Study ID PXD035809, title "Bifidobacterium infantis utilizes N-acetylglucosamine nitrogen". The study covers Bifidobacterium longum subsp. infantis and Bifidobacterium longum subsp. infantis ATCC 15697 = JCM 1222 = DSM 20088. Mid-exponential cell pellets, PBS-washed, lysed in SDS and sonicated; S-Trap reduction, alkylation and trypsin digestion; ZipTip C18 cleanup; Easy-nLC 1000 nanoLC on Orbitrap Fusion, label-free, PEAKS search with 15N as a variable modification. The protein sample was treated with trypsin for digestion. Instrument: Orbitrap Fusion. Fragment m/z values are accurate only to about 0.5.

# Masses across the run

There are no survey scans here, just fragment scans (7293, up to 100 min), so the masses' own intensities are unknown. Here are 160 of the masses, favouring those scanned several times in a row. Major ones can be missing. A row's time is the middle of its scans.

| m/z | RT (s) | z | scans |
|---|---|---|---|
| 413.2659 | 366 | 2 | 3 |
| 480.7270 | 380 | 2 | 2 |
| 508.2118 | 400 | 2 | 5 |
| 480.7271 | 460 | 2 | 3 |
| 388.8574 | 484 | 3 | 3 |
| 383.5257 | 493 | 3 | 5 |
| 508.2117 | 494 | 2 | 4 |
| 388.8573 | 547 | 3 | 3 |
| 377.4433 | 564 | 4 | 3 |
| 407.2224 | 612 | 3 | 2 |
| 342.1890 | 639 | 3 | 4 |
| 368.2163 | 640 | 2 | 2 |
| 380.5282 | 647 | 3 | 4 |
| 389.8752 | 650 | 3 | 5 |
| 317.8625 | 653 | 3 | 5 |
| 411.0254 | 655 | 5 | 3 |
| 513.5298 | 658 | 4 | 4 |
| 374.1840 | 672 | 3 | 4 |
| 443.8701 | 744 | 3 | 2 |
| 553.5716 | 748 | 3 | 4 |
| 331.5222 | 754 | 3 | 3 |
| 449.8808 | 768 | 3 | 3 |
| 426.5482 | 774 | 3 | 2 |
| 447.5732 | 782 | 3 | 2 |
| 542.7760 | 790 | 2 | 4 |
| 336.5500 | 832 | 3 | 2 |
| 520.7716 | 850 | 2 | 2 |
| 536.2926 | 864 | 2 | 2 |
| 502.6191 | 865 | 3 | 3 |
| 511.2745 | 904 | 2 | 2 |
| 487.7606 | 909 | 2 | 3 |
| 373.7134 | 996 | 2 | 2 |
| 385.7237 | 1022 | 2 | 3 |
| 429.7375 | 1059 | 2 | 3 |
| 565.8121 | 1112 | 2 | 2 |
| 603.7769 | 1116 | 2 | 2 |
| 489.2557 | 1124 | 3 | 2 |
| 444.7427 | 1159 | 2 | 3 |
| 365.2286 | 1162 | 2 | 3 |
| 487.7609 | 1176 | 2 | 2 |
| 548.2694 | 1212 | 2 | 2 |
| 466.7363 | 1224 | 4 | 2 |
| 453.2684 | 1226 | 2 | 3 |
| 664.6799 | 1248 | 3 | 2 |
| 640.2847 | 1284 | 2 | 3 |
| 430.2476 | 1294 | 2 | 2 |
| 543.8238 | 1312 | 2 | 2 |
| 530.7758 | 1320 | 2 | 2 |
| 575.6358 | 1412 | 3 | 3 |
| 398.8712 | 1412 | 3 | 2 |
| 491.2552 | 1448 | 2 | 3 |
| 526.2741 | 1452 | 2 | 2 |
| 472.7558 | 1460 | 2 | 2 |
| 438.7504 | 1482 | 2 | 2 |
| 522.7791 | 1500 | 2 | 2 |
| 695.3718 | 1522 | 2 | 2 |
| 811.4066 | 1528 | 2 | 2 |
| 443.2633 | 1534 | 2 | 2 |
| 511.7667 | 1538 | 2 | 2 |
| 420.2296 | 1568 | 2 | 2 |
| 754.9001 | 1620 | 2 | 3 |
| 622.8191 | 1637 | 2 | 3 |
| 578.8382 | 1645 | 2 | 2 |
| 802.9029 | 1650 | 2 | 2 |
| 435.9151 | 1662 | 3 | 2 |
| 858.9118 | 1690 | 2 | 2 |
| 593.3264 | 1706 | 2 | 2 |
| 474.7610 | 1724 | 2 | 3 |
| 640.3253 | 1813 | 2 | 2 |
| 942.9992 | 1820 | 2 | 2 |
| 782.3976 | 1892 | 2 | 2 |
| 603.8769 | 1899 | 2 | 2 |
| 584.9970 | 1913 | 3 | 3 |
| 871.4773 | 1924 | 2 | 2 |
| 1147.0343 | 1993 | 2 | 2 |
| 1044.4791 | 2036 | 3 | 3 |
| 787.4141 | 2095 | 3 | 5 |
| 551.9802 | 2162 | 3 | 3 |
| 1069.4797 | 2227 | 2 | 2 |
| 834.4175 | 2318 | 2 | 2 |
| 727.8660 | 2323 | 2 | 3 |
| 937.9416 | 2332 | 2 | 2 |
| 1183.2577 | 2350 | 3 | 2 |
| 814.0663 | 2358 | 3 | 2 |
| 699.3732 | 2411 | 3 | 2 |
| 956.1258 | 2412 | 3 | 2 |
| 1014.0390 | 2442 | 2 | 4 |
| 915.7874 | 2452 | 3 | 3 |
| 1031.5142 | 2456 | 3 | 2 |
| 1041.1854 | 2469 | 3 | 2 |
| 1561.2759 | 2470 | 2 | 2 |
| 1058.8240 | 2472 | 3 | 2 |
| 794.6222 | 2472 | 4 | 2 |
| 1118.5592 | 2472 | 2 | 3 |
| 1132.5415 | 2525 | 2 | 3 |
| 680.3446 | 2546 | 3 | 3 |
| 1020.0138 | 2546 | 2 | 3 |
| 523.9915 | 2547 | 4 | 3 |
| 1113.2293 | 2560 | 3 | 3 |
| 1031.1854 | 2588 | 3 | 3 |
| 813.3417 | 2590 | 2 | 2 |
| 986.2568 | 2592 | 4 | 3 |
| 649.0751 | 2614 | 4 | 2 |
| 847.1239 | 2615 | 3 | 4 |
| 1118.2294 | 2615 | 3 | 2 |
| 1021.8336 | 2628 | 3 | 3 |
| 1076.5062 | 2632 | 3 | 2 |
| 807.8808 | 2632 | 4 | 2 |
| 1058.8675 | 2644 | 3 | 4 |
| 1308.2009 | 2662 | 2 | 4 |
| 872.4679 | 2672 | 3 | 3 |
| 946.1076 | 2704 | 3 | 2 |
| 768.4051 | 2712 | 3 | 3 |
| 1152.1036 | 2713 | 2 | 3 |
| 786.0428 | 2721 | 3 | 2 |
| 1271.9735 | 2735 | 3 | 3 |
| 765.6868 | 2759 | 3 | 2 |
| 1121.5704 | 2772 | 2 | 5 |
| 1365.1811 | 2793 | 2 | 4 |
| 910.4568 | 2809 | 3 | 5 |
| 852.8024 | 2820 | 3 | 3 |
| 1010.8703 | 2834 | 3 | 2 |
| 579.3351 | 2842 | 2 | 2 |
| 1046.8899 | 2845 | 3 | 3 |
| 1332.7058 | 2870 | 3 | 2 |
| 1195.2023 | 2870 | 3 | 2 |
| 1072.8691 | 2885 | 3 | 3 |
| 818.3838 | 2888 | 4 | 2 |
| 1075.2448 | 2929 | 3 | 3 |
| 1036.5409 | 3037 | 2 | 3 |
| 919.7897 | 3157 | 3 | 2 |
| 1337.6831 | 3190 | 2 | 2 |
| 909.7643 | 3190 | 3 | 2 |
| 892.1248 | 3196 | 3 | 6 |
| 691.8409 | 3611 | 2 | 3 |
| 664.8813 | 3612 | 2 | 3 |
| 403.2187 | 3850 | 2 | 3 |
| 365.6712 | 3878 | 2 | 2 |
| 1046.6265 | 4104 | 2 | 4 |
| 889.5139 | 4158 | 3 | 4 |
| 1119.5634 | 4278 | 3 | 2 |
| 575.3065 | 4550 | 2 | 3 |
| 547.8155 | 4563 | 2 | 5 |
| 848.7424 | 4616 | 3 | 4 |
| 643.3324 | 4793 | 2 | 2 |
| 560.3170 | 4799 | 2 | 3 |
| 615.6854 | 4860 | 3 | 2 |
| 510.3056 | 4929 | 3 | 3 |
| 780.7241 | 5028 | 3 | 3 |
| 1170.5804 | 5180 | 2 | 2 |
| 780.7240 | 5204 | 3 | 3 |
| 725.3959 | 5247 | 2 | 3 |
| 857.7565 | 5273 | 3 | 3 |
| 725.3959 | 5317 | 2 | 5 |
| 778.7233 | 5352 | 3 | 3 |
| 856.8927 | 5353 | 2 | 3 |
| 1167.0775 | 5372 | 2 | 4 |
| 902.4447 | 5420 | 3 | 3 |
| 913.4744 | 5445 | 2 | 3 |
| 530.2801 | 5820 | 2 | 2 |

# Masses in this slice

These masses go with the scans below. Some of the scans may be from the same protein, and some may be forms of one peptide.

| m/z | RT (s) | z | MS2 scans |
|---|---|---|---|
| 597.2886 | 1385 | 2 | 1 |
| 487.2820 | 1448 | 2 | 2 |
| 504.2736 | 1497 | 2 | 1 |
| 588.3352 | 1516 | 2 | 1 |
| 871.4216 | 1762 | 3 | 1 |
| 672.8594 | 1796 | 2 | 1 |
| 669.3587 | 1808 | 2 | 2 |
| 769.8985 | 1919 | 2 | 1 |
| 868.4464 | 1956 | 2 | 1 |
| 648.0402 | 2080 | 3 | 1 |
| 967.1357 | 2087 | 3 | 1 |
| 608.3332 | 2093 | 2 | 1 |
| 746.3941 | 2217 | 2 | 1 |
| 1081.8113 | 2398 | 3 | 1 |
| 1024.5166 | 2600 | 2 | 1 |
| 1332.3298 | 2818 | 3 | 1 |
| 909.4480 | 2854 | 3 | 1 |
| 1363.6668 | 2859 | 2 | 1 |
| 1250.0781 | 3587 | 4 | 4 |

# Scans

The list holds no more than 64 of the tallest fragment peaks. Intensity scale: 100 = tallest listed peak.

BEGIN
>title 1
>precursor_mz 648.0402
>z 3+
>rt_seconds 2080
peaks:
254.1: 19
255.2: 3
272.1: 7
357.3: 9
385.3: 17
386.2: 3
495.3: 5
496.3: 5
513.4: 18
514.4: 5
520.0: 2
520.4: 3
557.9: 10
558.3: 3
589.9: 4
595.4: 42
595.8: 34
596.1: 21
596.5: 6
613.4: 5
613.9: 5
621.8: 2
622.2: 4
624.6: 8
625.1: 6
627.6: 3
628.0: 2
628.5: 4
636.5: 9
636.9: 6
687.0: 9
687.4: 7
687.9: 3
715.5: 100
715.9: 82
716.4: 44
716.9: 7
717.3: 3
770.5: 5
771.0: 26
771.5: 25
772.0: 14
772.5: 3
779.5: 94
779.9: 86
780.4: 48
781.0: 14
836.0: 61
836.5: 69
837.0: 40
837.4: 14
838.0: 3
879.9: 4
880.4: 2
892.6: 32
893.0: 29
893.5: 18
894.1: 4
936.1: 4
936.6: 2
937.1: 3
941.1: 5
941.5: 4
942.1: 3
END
Peptide: ASLLQGFEEVQLVKPVGK [0.99]
Protein: Unassigned protein (Blon_0676, B7GPQ1)
Identified fragments:
y11(2+)	613.4
y12(2+)	687.0
y13(2+)	715.5
y14(2+)	779.5
y15(2+)	836.5
y15(3+)	557.9
y16(2+)	892.6
y16(3+)	595.4
y17(2+)	936.1
b3	272.1
b4	385.3
b5	513.4
b3-18	254.1
b5-18	495.3
a4	357.3
b4 iso1	386.2
b5 iso1	514.4

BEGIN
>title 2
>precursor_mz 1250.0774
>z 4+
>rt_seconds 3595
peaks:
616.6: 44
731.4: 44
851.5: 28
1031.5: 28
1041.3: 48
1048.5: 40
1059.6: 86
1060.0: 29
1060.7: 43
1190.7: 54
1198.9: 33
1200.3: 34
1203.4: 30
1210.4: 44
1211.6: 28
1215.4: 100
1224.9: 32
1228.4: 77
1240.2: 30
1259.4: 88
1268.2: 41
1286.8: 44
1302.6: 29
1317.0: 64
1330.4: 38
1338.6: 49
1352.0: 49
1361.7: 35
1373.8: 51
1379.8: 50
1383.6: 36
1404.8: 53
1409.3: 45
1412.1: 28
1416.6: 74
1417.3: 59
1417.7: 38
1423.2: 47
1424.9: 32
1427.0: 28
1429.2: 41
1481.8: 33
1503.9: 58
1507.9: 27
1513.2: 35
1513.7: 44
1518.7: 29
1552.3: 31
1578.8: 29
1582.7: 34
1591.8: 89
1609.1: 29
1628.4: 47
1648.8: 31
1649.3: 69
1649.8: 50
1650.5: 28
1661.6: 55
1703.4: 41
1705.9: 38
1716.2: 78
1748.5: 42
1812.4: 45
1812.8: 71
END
Peptide: unassigned

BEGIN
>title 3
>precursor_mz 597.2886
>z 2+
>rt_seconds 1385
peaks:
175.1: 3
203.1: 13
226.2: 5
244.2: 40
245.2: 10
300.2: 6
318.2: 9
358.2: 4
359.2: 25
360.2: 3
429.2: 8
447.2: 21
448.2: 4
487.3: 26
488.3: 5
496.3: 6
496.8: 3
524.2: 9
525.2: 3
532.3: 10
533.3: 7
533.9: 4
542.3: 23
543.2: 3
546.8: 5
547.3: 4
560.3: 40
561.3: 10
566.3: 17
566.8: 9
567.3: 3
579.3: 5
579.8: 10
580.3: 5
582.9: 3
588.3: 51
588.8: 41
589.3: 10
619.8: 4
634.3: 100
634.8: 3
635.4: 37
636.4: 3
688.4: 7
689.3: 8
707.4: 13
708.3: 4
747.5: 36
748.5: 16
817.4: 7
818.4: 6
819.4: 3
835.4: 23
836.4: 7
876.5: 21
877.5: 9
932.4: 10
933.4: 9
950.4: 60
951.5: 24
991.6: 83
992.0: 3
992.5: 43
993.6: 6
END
Peptide: TTDEIFQDPK [0.99]
Protein: Methionine aminopeptidase (map, B7GPH3)
Identified fragments:
y2	244.2
y3	359.2
y4	487.3
y5	634.3
y6	747.5
y7	876.5
y8	991.6
y8(2+)	496.3
y9(2+)	546.8
b2	203.1
b3	318.2
b4	447.2
b5	560.3
b6	707.4
b7	835.4
b8	950.4
y2-18	226.2
b3-18	300.2
b4-18	429.2
b5-18	542.3
b6-18	689.3
b7-18	817.4
b8-18	932.4
a2	175.1
a5	532.3
precursor-18(2+)	588.3
y3 iso1	360.2
b4 iso1	448.2
y4 iso1	488.3
b5-18 iso1	543.2
b5 iso1	561.3
b6 iso1	708.3
y6 iso1	748.5
b7 iso1	836.4
y7 iso1	877.5
b8 iso1	951.5

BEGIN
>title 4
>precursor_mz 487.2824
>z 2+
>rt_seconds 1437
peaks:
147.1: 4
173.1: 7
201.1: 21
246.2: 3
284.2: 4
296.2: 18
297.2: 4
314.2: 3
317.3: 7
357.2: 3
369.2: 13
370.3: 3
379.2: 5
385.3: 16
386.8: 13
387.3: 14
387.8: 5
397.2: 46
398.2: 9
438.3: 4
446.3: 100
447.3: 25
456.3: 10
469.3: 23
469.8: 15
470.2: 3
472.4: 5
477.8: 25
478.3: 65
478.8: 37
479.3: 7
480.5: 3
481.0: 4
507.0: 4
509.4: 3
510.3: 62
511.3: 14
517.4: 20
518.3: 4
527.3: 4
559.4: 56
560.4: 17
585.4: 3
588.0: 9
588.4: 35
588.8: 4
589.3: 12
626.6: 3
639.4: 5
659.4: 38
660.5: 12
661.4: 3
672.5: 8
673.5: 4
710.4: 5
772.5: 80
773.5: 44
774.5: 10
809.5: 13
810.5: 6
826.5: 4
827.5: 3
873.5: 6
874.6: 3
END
Peptide: EATLIEAVK [0.99]
Protein: Unassigned protein (Blon_0676, B7GPQ1)
Identified fragments:
y1	147.1
y2	246.2
y3	317.3
y4	446.3
y5	559.4
y6	672.5
y7	773.5
b2	201.1
y8-18	826.5
b3-18	284.2
b4-18	397.2
b5-18	510.3
b6-18	639.4
b7-18	710.4
b8-18	809.5
a2	173.1
y7(2+) or a4	387.3
precursor-18(2+)	478.3
b4-18 iso1	398.2
y4 iso1	447.3
b5-18 iso1	511.3
y5 iso1	560.4
y6 iso1	673.5
y7 iso1	774.5
b8-18 iso1	810.5

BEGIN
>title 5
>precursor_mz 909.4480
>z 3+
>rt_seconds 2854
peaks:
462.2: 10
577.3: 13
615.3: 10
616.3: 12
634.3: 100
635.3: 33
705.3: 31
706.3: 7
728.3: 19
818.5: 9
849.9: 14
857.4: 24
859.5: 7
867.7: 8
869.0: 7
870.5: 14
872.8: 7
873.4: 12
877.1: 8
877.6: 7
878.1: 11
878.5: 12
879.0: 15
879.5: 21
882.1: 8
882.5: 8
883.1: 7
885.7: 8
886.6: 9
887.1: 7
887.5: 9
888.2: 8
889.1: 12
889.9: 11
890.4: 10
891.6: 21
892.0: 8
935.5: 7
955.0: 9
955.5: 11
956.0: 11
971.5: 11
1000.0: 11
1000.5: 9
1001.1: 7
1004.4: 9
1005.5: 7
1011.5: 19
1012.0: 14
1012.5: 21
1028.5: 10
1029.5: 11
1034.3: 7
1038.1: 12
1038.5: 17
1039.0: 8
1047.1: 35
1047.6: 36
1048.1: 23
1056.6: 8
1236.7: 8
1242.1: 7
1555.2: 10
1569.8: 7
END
Peptide: (pyro)-QFIDQLENGPTGNVLLDALAGDESAR [0.99]
Protein: Restriction endonuclease type II-like domain-containing protein (Blon_2264, B7GNG6)
Identified fragments:
y4	462.2
y5	577.3
y6	634.3
y7	705.3
y8	818.5
y10	1004.4
y17(2+)	849.9
y18(2+)	878.5
y19(2+)	935.5
y20(2+)	1000.0
y21(2+)	1056.6
b5	615.3
b6	728.3
b7	857.4
b8	971.5
b9	1028.5
b18(2+)	955.0
b19(2+)	1012.0
b20(2+)	1047.1
b20-18(2+)	1038.1
y6-18 or y12(2+)	616.3
y6 iso1	635.3
y7 iso1	706.3

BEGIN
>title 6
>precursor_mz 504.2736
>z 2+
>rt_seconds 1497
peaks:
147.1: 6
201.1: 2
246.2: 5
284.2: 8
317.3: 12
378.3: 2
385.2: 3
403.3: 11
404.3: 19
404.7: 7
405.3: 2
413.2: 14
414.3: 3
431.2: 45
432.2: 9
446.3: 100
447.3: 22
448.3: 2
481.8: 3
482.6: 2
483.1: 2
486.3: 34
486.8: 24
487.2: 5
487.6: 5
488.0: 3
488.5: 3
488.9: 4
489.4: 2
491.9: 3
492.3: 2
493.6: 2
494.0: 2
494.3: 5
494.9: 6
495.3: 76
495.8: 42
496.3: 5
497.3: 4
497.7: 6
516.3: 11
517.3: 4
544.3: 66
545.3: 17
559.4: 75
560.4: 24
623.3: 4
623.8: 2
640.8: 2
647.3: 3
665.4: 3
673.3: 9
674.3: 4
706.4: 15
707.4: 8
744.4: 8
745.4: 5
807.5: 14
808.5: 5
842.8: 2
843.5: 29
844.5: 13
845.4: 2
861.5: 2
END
Peptide: EATFIEAVK [0.99]
Protein: a variant or close relative of Unassigned protein (Blon_0676, B7GPQ1)
Identified fragments:
y1	147.1
y2	246.2
y3	317.3
y4	446.3
y5	559.4
y6	706.4
y7	807.5
y7(2+)	404.3
b2	201.1
b3-18	284.2
b4-18	431.2
b5-18	544.3
b6-18	673.3
b7-18	744.4
b8-18	843.5
precursor-18(2+)	495.3
b4-18 iso1	432.2
y4 iso1	447.3
b5-18 iso1	545.3
y5 iso1	560.4
b6-18 iso1	674.3
y6 iso1	707.4
y7 iso1	808.5
b8-18 iso1	844.5

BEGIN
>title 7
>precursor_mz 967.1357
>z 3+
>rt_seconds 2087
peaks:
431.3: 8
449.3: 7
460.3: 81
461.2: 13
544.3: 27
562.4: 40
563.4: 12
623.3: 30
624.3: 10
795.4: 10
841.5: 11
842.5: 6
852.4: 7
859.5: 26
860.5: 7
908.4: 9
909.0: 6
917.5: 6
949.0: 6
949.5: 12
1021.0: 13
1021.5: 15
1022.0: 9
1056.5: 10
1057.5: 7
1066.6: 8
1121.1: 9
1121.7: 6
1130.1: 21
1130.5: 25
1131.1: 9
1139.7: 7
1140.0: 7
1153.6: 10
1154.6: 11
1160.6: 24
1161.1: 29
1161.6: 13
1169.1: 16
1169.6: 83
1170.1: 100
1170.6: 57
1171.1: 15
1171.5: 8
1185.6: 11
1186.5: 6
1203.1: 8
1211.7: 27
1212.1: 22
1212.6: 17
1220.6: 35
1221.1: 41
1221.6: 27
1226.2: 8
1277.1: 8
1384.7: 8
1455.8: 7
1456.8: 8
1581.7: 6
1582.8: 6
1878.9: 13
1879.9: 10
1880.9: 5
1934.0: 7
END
Peptide: AYLTLPEAPEGEIAYQSVN(deam)GTAYPESK [0.90]
Protein: Unassigned protein (Blon_0676, B7GPQ1)
Identified fragments:
y4	460.3
y5	623.3
y7	795.4
y8	852.4
y10	1066.6
y11	1153.6
y19(2+)	1021.0
y20(2+)	1056.5
y21(2+)	1121.1
y22(2+)	1169.6
y23(2+)	1226.2
y24(2+)	1277.1
b4	449.3
b5	562.4
b8	859.5
b13	1384.7
b14	1455.8
b17(2+)	917.5
b23(2+)	1220.6
y9-18	949.5
y22-18(2+)	1160.6
b4-18	431.3
b5-18	544.3
b8-18	841.5
b22-18(2+)	1130.1
b23-18(2+)	1211.7
y17(2+) or b17-18(2+)	908.4
y4 iso1	461.2
b5 iso1	563.4
y5 iso1	624.3
b8-18 iso1	842.5
b8 iso1	860.5
b14 iso1	1456.8

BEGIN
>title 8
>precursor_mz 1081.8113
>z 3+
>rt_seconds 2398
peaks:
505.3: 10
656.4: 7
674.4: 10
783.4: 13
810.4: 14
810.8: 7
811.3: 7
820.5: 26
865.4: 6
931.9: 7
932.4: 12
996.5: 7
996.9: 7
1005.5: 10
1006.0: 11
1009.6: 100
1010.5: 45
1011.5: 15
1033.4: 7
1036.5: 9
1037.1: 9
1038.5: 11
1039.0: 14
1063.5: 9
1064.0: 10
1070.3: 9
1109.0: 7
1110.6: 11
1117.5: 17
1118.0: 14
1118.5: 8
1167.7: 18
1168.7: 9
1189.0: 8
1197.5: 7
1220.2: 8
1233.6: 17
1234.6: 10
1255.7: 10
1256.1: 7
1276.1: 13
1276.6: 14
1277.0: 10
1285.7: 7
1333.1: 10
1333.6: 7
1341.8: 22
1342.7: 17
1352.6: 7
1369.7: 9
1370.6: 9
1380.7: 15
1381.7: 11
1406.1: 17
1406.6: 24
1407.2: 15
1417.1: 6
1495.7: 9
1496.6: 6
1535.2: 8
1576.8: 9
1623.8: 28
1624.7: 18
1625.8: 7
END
Peptide: EQGVFLDEDSLFDGASYDSGTPETSAMFAR at M+1 [0.90]
Protein: Restriction endonuclease type II-like domain-containing protein (Blon_2264, B7GNG6)
Identified fragments:
y7	783.4
y9	1009.6
y9(2+)	505.3
y10	1110.6
y11	1167.7
y13	1369.7
y15(2+)	810.4
y18(2+)	931.9
y25(2+)	1341.8
b6	674.4
b9	1033.4
b11	1233.6
b12	1380.7
b13	1495.7
b15	1623.8
b19(2+)	1038.5
b21(2+)	1117.5
y17-18(2+)	865.4
y19-18(2+)	996.5
y24-18(2+)	1276.1
y26-18(2+)	1406.1
b6-18	656.4
y19(2+) or a9	1005.5
y9 iso1	1010.5
y11 iso1	1168.7
b11 iso1	1234.6
y13 iso1	1370.6
b12 iso1	1381.7
b13 iso1	1496.6
b15 iso1	1624.7

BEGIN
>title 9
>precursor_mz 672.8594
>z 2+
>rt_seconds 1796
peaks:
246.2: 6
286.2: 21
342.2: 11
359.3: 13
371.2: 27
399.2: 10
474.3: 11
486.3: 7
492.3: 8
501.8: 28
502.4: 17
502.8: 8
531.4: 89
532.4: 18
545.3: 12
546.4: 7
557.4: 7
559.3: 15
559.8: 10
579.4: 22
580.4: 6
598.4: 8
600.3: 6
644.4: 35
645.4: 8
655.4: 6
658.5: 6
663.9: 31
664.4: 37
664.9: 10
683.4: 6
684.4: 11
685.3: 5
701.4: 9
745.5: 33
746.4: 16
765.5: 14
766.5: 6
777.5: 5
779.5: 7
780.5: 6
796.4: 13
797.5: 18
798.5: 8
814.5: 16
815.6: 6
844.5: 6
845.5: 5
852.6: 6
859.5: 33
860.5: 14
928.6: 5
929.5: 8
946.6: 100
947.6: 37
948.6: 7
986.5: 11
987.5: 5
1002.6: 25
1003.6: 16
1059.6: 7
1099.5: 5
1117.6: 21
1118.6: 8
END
Peptide: LGDISNTIGDIAR [0.99]
Protein: Methionine aminopeptidase (map, B7GPH3)
Identified fragments:
y2	246.2
y3	359.3
y4	474.3
y5	531.4
y6	644.4
y7	745.5
y8	859.5
y9	946.6
y10	1059.6
b3	286.2
b4	399.2
b5	486.3
b6	600.3
b7	701.4
b8	814.5
b10	986.5
b11	1099.5
y3-17	342.2
y9-18	928.6
y9-17	929.5
b7-18	683.4
b7-17	684.4
b8-18	796.4
b8-17	797.5
a4	371.2
precursor-18(2+)	663.9
y5 iso1	532.4
y6 iso1	645.4
b7-17 iso1	685.3
y7 iso1	746.4
b8-17 iso1	798.5
b8 iso1	815.6
y8 iso1	860.5
y9 iso1	947.6
b10 iso1	987.5

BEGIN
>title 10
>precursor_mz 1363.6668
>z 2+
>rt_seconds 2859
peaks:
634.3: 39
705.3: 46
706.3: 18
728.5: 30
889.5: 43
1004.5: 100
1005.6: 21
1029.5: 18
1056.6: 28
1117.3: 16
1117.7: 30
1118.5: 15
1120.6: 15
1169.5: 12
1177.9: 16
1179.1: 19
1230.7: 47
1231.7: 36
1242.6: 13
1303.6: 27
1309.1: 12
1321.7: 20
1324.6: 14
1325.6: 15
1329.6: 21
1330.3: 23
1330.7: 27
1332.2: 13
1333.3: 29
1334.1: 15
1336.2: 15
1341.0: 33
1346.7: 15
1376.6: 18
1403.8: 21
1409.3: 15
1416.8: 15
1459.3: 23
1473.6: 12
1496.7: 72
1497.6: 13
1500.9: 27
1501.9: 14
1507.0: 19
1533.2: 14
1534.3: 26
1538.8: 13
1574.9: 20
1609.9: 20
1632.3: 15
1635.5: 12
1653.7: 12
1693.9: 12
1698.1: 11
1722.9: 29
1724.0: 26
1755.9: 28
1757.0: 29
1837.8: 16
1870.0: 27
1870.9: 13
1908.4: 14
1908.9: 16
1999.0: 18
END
The same neutral mass as scan 5, in a different charge state and at about the same time. Recurring here: scan 5's b6, y6, y7, y10 and y21(2+).
Peptide: (pyro)-QFIDQLENGPTGNVLLDALAGDESAR [0.99]
Protein: Restriction endonuclease type II-like domain-containing protein (Blon_2264, B7GNG6)
Identified fragments:
y6	634.3
y7	705.3
y9	889.5
y10	1004.5
y11	1117.7
y12	1230.7
y13	1329.6
y15	1500.9
y18	1755.9
y19	1870.0
y20	1999.0
y21(2+)	1056.6
y22(2+)	1120.6
b6	728.5
b14	1496.7
b15	1609.9
b16	1722.9
b17	1837.8
b18	1908.9
y7 iso1	706.3
y10 iso1	1005.6
y11 iso1	1118.5
y12 iso1	1231.7
b14 iso1	1497.6
y15 iso1	1501.9
b16 iso1	1724.0
y18 iso1	1757.0
y19 iso1	1870.9

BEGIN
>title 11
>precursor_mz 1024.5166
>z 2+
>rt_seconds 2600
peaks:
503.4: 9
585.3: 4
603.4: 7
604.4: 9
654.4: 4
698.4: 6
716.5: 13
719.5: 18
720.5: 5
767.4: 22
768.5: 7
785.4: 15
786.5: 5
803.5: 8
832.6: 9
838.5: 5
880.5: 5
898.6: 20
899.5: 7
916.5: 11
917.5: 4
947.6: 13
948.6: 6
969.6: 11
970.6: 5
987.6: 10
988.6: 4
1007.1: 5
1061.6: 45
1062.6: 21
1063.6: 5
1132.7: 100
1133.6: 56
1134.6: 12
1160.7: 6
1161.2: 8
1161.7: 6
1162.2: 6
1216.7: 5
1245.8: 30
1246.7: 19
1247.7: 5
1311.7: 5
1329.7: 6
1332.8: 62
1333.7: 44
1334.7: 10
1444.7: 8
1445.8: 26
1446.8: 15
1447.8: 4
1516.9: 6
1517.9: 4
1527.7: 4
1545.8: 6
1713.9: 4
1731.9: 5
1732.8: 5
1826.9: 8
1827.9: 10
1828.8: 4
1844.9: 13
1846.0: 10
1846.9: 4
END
Peptide: LDESSALSIANDIDTWIGK [0.99]
Protein: Restriction endonuclease type II-like domain-containing protein (Blon_2264, B7GNG6)
Identified fragments:
y4	503.4
y5	604.4
y6	719.5
y7	832.6
y8	947.6
y9	1061.6
y10	1132.7
y11	1245.8
y12	1332.8
y13	1445.8
y14	1516.9
b6	603.4
b7	716.5
b8	803.5
b9	916.5
b10	987.6
b12	1216.7
b13	1329.7
b14	1444.7
b15	1545.8
b16	1731.9
b17	1844.9
b6-18	585.3
b7-18	698.4
b8-18	785.4
b9-18	898.6
b10-18	969.6
b13-18	1311.7
b15-18	1527.7
b16-18	1713.9
b17-18	1826.9
y6 iso1	720.5
b9 iso1	917.5
y8 iso1	948.6
b10-18 iso1	970.6
b10 iso1	988.6
y9 iso1	1062.6
y10 iso1	1133.6
y11 iso1	1246.7
y12 iso1	1333.7
y13 iso1	1446.8
b16 iso1	1732.8
b17 iso1	1846.0

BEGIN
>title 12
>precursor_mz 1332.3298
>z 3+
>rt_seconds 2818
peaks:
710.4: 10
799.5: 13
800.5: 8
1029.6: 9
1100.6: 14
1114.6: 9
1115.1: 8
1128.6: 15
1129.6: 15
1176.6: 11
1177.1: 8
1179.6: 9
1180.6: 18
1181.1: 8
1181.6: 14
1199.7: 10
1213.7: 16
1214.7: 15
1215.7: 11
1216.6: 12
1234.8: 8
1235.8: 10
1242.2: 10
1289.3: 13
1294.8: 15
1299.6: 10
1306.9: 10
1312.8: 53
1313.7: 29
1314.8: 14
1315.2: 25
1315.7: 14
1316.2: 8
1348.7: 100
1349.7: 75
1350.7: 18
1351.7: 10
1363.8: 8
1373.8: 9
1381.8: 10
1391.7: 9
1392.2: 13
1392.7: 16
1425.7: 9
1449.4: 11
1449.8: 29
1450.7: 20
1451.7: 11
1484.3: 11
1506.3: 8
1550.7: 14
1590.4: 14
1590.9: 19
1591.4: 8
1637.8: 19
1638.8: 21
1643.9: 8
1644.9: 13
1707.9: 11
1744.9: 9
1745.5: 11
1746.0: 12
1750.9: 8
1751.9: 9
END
Peptide: LDEIISTQEALVSNMTALDTVLSTTPAGGNLETADFEK [0.90]
Protein: Restriction endonuclease type II-like domain-containing protein (Blon_2264, B7GNG6)
Identified fragments:
y6	710.4
y11	1180.6
y13	1348.7
y14	1449.8
y15	1550.7
y16	1637.8
y17	1750.9
y27(2+)	1391.7
b9	1029.6
b10	1100.6
b11	1213.7
b12	1312.8
b15	1644.9
b16	1746.0
b22(2+)	1179.6
b13-18	1381.8
b25-18(2+)	1315.2
b26-18(2+)	1363.8
b11 iso1	1214.7
b12 iso1	1313.7
y13 iso1	1349.7
y14 iso1	1450.7
y16 iso1	1638.8
y17 iso1	1751.9

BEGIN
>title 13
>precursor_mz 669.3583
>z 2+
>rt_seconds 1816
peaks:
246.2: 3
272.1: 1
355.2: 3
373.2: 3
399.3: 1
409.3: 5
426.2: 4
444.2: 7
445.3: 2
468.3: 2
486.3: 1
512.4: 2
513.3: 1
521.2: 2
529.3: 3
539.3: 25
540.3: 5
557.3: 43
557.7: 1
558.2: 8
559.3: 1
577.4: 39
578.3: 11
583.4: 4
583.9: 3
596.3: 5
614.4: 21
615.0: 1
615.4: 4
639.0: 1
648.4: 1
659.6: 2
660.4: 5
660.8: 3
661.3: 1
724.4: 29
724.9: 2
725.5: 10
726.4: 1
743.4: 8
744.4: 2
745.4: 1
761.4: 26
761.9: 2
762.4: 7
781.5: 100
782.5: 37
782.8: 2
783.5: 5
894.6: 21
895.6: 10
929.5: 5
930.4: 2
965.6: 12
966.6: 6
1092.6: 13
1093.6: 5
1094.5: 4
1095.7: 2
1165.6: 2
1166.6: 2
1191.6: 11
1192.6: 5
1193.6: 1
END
Peptide: ATAEALGFPAYVK [0.99]
Protein: Unassigned protein (Blon_0676, B7GPQ1)
Identified fragments:
y2	246.2
y3	409.3
y5	577.4
y6	724.4
y7	781.5
y8	894.6
y9	965.6
y11(2+)	583.4
b4	373.2
b5	444.2
b6	557.3
b7	614.4
b8	761.4
b10	929.5
b11	1092.6
b12	1191.6
b4-18	355.2
b5-18	426.2
b6-18	539.3
b7-18	596.3
b8-18	743.4
a6	529.3
precursor-18(2+)	660.4
b5 iso1	445.3
b6-18 iso1	540.3
y5 iso1	578.3
b8-18 iso1	744.4
y7 iso1	782.5
y8 iso1	895.6
b10 iso1	930.4
y9 iso1	966.6
b11 iso1	1093.6
b12 iso1	1192.6

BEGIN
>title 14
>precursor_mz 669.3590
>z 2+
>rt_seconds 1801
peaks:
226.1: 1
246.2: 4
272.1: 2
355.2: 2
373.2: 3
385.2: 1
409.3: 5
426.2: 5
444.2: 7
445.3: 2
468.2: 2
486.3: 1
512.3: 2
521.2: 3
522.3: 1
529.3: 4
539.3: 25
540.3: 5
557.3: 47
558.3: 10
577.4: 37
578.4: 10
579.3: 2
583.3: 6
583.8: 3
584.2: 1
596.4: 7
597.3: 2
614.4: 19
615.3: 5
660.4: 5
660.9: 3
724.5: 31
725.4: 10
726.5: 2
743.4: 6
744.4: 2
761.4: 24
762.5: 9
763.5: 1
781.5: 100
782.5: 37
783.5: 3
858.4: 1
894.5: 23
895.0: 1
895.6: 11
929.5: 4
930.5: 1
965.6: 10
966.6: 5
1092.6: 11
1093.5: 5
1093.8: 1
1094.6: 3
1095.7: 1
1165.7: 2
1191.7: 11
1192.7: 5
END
Same precursor as scan 13 and at about the same time. Recurring here: scan 13's y2, y3, y5, y6, y7, y8, y9 and y11(2+).
Peptide: ATAEALGFPAYVK [0.99]
Protein: Unassigned protein (Blon_0676, B7GPQ1)
Identified fragments:
y2	246.2
y3	409.3
y5	577.4
y6	724.5
y7	781.5
y8	894.5
y9	965.6
y11(2+)	583.3
b4	373.2
b5	444.2
b6	557.3
b7	614.4
b8	761.4
b10	929.5
b11	1092.6
b12	1191.7
b4-18	355.2
b5-18	426.2
b6-18	539.3
b7-18	596.4
b8-18	743.4
a6	529.3
precursor-18(2+)	660.4
b5 iso1	445.3
b6-18 iso1	540.3
b6 iso1	558.3
y5 iso1	578.4
b7-18 iso1	597.3
b7 iso1	615.3
y6 iso1	725.4
b8-18 iso1	744.4
b8 iso1	762.5
y7 iso1	782.5
b10 iso1	930.5
y9 iso1	966.6
b11 iso1	1093.5
b12 iso1	1192.7

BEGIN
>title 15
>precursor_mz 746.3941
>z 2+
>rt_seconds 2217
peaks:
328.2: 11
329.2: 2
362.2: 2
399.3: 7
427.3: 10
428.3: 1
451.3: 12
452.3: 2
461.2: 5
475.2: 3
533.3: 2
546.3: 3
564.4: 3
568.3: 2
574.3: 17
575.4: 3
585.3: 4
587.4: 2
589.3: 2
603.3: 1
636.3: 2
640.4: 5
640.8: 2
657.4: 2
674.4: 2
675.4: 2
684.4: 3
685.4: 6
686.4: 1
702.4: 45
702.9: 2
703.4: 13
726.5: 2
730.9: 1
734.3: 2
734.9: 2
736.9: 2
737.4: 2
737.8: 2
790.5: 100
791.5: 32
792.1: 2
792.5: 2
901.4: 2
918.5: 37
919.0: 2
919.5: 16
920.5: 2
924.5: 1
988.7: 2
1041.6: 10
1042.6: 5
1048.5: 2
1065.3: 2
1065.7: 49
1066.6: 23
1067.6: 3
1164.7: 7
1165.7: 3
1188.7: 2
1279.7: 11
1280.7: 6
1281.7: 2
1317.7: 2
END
Peptide: VLDVFQPEIFER [0.99]
Protein: Restriction endonuclease type II-like domain-containing protein (Blon_2264, B7GNG6)
Identified fragments:
y3	451.3
y4	564.4
y6	790.5
y7	918.5
y8	1065.7
y8(2+)	533.3
y9	1164.7
y10	1279.7
y10(2+)	640.4
b3	328.2
b4	427.3
b5	574.3
b6	702.4
b9	1041.6
b10	1188.7
b11	1317.7
b6-18	684.4
b6-17	685.4
a4	399.3
a6	674.4
b4 iso1	428.3
y3 iso1	452.3
b5 iso1	575.4
b6-17 iso1	686.4
y6 iso1	791.5
b9 iso1	1042.6
y8 iso1	1066.6
y9 iso1	1165.7
y10 iso1	1280.7

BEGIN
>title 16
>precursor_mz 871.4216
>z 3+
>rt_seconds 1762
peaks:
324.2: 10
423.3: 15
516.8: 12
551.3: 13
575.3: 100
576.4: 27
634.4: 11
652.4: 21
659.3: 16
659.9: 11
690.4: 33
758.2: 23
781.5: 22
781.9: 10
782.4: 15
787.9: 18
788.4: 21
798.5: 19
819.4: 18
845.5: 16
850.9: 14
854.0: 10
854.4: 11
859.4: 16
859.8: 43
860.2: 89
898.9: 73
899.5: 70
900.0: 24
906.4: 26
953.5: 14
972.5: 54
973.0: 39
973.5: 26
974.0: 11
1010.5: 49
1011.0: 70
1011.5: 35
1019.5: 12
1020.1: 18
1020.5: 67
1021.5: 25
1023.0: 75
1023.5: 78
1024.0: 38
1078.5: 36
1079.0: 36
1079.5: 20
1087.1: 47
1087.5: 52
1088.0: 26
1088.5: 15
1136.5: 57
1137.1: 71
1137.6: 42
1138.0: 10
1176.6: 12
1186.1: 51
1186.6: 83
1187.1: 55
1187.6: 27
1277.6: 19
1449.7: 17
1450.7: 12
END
Peptide: QIVVQTFPHIGDTGVNSEDPESSR [0.99]
Protein: Carbamoyl phosphate synthase small chain (carA, B7GPW1)
Identified fragments:
y5	575.3
y6	690.4
y7	819.4
y8	906.4
y9	1020.5
y11	1176.6
y12	1277.6
y14	1449.7
y15(2+)	781.9
y17(2+)	898.9
y18(2+)	972.5
y19(2+)	1023.0
y20(2+)	1087.1
y21(2+)	1136.5
y21(3+)	758.2
y22(2+)	1186.1
b16(2+)	854.4
b19(2+)	1019.5
b3-17	324.2
b4-17	423.3
b5-17	551.3
b6-17	652.4
b7-18	798.5
b15-18(2+)	787.9
b19-18(2+)	1010.5
y5 iso1	576.4
y9 iso1	1021.5
y14 iso1	1450.7

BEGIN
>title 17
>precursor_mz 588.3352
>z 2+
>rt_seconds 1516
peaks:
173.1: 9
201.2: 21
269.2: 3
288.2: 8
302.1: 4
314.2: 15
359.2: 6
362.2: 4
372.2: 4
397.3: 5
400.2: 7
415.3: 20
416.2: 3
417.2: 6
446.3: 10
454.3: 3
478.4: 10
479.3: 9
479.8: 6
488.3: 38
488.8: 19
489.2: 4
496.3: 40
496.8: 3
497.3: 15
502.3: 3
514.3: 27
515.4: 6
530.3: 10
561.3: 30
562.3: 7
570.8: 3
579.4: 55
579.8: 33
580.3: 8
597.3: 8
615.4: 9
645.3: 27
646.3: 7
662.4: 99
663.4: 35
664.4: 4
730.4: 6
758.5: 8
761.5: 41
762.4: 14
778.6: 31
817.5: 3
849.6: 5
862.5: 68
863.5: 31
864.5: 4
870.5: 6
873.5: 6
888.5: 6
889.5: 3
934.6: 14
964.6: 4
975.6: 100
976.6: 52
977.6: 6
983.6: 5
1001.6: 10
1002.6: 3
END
Peptide: TVLTVTDSAIR [0.99]
Protein: Unassigned protein (Blon_0676, B7GPQ1)
Identified fragments:
y2	288.2
y3	359.2
y4	446.3
y5	561.3
y6	662.4
y7	761.5
y8	862.5
y9	975.6
y9(2+)	488.3
b2	201.2
b3	314.2
b4	415.3
b5	514.3
b6	615.4
b7	730.4
b8	817.5
b9	888.5
b10	1001.6
y6-17	645.3
b4-18	397.3
b5-18	496.3
b6-18	597.3
b9-18	870.5
b10-18	983.6
a2	173.1
precursor-18(2+)	579.4
b4 iso1	416.2
b5 iso1	515.4
y5 iso1	562.3
y6-17 iso1	646.3
y6 iso1	663.4
y7 iso1	762.4
y8 iso1	863.5
b9 iso1	889.5
y9 iso1	976.6
b10 iso1	1002.6

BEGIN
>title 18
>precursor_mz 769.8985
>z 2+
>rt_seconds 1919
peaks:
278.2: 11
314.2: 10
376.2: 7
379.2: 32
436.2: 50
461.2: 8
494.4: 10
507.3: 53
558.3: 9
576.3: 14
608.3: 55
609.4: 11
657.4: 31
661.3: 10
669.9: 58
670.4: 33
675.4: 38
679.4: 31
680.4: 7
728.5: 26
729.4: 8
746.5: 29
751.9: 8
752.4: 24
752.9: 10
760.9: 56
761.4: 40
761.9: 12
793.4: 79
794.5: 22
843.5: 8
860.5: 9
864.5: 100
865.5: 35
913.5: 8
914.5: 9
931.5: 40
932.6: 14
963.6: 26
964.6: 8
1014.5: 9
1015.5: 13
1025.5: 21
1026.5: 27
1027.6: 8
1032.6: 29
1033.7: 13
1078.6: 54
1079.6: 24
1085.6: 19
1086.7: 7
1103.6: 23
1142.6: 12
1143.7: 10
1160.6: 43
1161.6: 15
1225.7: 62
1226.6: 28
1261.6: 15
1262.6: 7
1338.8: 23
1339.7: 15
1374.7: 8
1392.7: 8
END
Peptide: TVIFDVANATAGTMK [0.99]
Protein: Unassigned protein (Blon_0676, B7GPQ1)
Identified fragments:
y2	278.2
y3	379.2
y4	436.2
y5	507.3
y6	608.3
y7	679.4
y8	793.4
y9	864.5
y10	963.6
y11	1078.6
y12	1225.7
y13	1338.8
y13(2+)	669.9
b3	314.2
b4	461.2
b5	576.3
b6	675.4
b7	746.5
b8	860.5
b9	931.5
b10	1032.6
b11	1103.6
b12	1160.6
b13	1261.6
b14	1392.7
b5-18	558.3
b6-18	657.4
b7-18	728.5
b8-17	843.5
b9-18	913.5
b9-17	914.5
b10-18	1014.5
b10-17	1015.5
b11-18	1085.6
b12-18	1142.6
b14-18	1374.7
precursor-18(2+)	760.9
y6 iso1	609.4
y7 iso1	680.4
b7-18 iso1	729.4
y8 iso1	794.5
y9 iso1	865.5
b9 iso1	932.6
y10 iso1	964.6
b10 iso1	1033.7
y11 iso1	1079.6
b12-18 iso1	1143.7
b12 iso1	1161.6
y12 iso1	1226.6
b13 iso1	1262.6
y13 iso1	1339.7

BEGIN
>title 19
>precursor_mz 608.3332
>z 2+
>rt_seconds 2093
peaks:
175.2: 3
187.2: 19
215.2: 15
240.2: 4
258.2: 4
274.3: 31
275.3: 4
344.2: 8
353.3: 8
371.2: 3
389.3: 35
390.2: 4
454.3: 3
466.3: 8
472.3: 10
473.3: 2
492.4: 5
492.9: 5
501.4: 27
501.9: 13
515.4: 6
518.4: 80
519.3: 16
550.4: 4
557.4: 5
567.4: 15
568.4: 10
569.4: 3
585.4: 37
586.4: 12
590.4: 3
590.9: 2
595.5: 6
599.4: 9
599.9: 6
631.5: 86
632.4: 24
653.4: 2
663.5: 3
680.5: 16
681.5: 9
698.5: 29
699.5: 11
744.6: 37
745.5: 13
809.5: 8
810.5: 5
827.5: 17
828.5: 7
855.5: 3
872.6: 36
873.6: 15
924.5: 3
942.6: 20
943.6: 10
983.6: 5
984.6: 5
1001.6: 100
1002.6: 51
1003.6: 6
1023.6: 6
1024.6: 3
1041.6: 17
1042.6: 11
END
Peptide: TIEQLLEDVR [0.99]
Protein: Carbamoyl phosphate synthase small chain (carA, B7GPW1)
Identified fragments:
y1	175.2
y2	274.3
y3	389.3
y4	518.4
y5	631.5
y6	744.6
y7	872.6
y8	1001.6
b2	215.2
b3	344.2
b4	472.3
b5	585.4
b6	698.5
b7	827.5
b8	942.6
b9	1041.6
y3-18	371.2
y7-17	855.5
y8-18	983.6
b4-18	454.3
b5-18	567.4
b6-18	680.5
b7-18	809.5
b8-18	924.5
b9-18	1023.6
a2	187.2
a5	557.4
y8(2+) or y4-17	501.4
precursor-18(2+)	599.4
y3 iso1	390.2
b4 iso1	473.3
y4 iso1	519.3
b5 iso1	586.4
y5 iso1	632.4
b6 iso1	699.5
y6 iso1	745.5
b7 iso1	828.5
y7 iso1	873.6
b8 iso1	943.6
y8 iso1	1002.6
b9 iso1	1042.6

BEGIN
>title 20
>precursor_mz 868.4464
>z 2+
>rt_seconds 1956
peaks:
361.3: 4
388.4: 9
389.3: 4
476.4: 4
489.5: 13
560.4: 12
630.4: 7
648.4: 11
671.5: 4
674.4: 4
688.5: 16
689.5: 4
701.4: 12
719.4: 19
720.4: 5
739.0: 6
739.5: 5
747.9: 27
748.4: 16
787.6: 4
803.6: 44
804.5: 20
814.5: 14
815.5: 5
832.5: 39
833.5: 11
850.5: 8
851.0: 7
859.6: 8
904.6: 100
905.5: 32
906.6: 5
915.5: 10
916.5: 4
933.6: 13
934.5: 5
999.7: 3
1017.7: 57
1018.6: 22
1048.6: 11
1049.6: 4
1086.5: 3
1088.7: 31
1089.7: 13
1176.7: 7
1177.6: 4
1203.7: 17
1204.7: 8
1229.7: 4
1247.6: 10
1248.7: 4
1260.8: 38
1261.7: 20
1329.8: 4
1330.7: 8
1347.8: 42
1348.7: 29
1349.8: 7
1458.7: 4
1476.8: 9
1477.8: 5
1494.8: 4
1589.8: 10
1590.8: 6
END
Peptide: AGIFSGDALTDQATGALK [0.99]
Protein: Carbamoyl phosphate synthase small chain (carA, B7GPW1)
Identified fragments:
y4	388.4
y5	489.5
y6	560.4
y7	688.5
y8	803.6
y9	904.6
y10	1017.7
y11	1088.7
y12	1203.7
y13	1260.8
y14	1347.8
y14(2+)	674.4
y15	1494.8
y15(2+)	747.9
b4	389.3
b5	476.4
b7	648.4
b8	719.4
b9	832.5
b10	933.6
b11	1048.6
b12	1176.7
b13	1247.6
b16	1476.8
b17	1589.8
y7-17	671.5
y10-18	999.7
y14-18	1329.8
b7-18	630.4
b8-18	701.4
b9-18	814.5
b10-18	915.5
b13-18	1229.7
b16-18	1458.7
a4	361.3
precursor-18(2+)	859.6
y7 iso1	689.5
b8 iso1	720.4
y8 iso1	804.5
b9 iso1	833.5
y9 iso1	905.5
b10-18 iso1	916.5
b10 iso1	934.5
y10 iso1	1018.6
b11 iso1	1049.6
y11 iso1	1089.7
b12 iso1	1177.6
y12 iso1	1204.7
b13 iso1	1248.7
y13 iso1	1261.7

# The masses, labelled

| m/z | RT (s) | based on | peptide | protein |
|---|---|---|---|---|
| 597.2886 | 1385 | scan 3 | TTDEIFQDPK | map |
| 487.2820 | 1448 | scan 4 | EATLIEAVK | Unassigned protein (B7GPQ1) |
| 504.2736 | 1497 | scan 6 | EATFIEAVK | a variant or close relative of Unassigned protein (B7GPQ1) |
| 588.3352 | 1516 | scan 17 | TVLTVTDSAIR | Unassigned protein (B7GPQ1) |
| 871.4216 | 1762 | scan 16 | QIVVQTFPHIGDTGVNSEDPESSR | carA |
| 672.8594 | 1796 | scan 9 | LGDISNTIGDIAR | map |
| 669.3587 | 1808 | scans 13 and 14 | ATAEALGFPAYVK | Unassigned protein (B7GPQ1) |
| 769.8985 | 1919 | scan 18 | TVIFDVANATAGTMK | Unassigned protein (B7GPQ1) |
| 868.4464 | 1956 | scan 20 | AGIFSGDALTDQATGALK | carA |
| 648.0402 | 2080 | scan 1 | ASLLQGFEEVQLVKPVGK | Unassigned protein (B7GPQ1) |
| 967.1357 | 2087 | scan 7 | AYLTLPEAPEGEIAYQSVN(deam)GTAYPESK | Unassigned protein (B7GPQ1) |
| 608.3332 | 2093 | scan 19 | TIEQLLEDVR | carA |
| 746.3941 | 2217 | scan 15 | VLDVFQPEIFER | Restriction endonuclease type II-like domain-containing protein (B7GNG6) |
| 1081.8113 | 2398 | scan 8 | EQGVFLDEDSLFDGASYDSGTPETSAMFAR at M+1 | Restriction endonuclease type II-like domain-containing protein (B7GNG6) |
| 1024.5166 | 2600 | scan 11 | LDESSALSIANDIDTWIGK | Restriction endonuclease type II-like domain-containing protein (B7GNG6) |
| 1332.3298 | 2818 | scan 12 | LDEIISTQEALVSNMTALDTVLSTTPAGGNLETADFEK | Restriction endonuclease type II-like domain-containing protein (B7GNG6) |
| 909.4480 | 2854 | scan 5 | (pyro)-QFIDQLENGPTGNVLLDALAGDESAR | Restriction endonuclease type II-like domain-containing protein (B7GNG6) |
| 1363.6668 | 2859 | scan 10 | (pyro)-QFIDQLENGPTGNVLLDALAGDESAR | Restriction endonuclease type II-like domain-containing protein (B7GNG6) |
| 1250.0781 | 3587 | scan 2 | unknown | - |

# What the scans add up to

- Scans 1, 4, 6, 7, 13, 14, 17 and 18: 7 peptides of Unassigned protein (Blon_0676, B7GPQ1) or of its close relatives.
- Scans 3 and 9: 2 peptides of Methionine aminopeptidase (map, B7GPH3). These scans cover residues 151-163 and 215-224 of its 260 residues.
- Scans 5, 8, 10, 11, 12 and 15: 5 peptides of Restriction endonuclease type II-like domain-containing protein (Blon_2264, B7GNG6). These scans cover residues 153-182, 218-243, 427-445, 528-539 and 616-653 of its 1207 residues.
- Scans 16, 19 and 20: 3 peptides of Carbamoyl phosphate synthase small chain (carA, B7GPW1). These scans cover residues 65-88 and 144-171 of its 407 residues.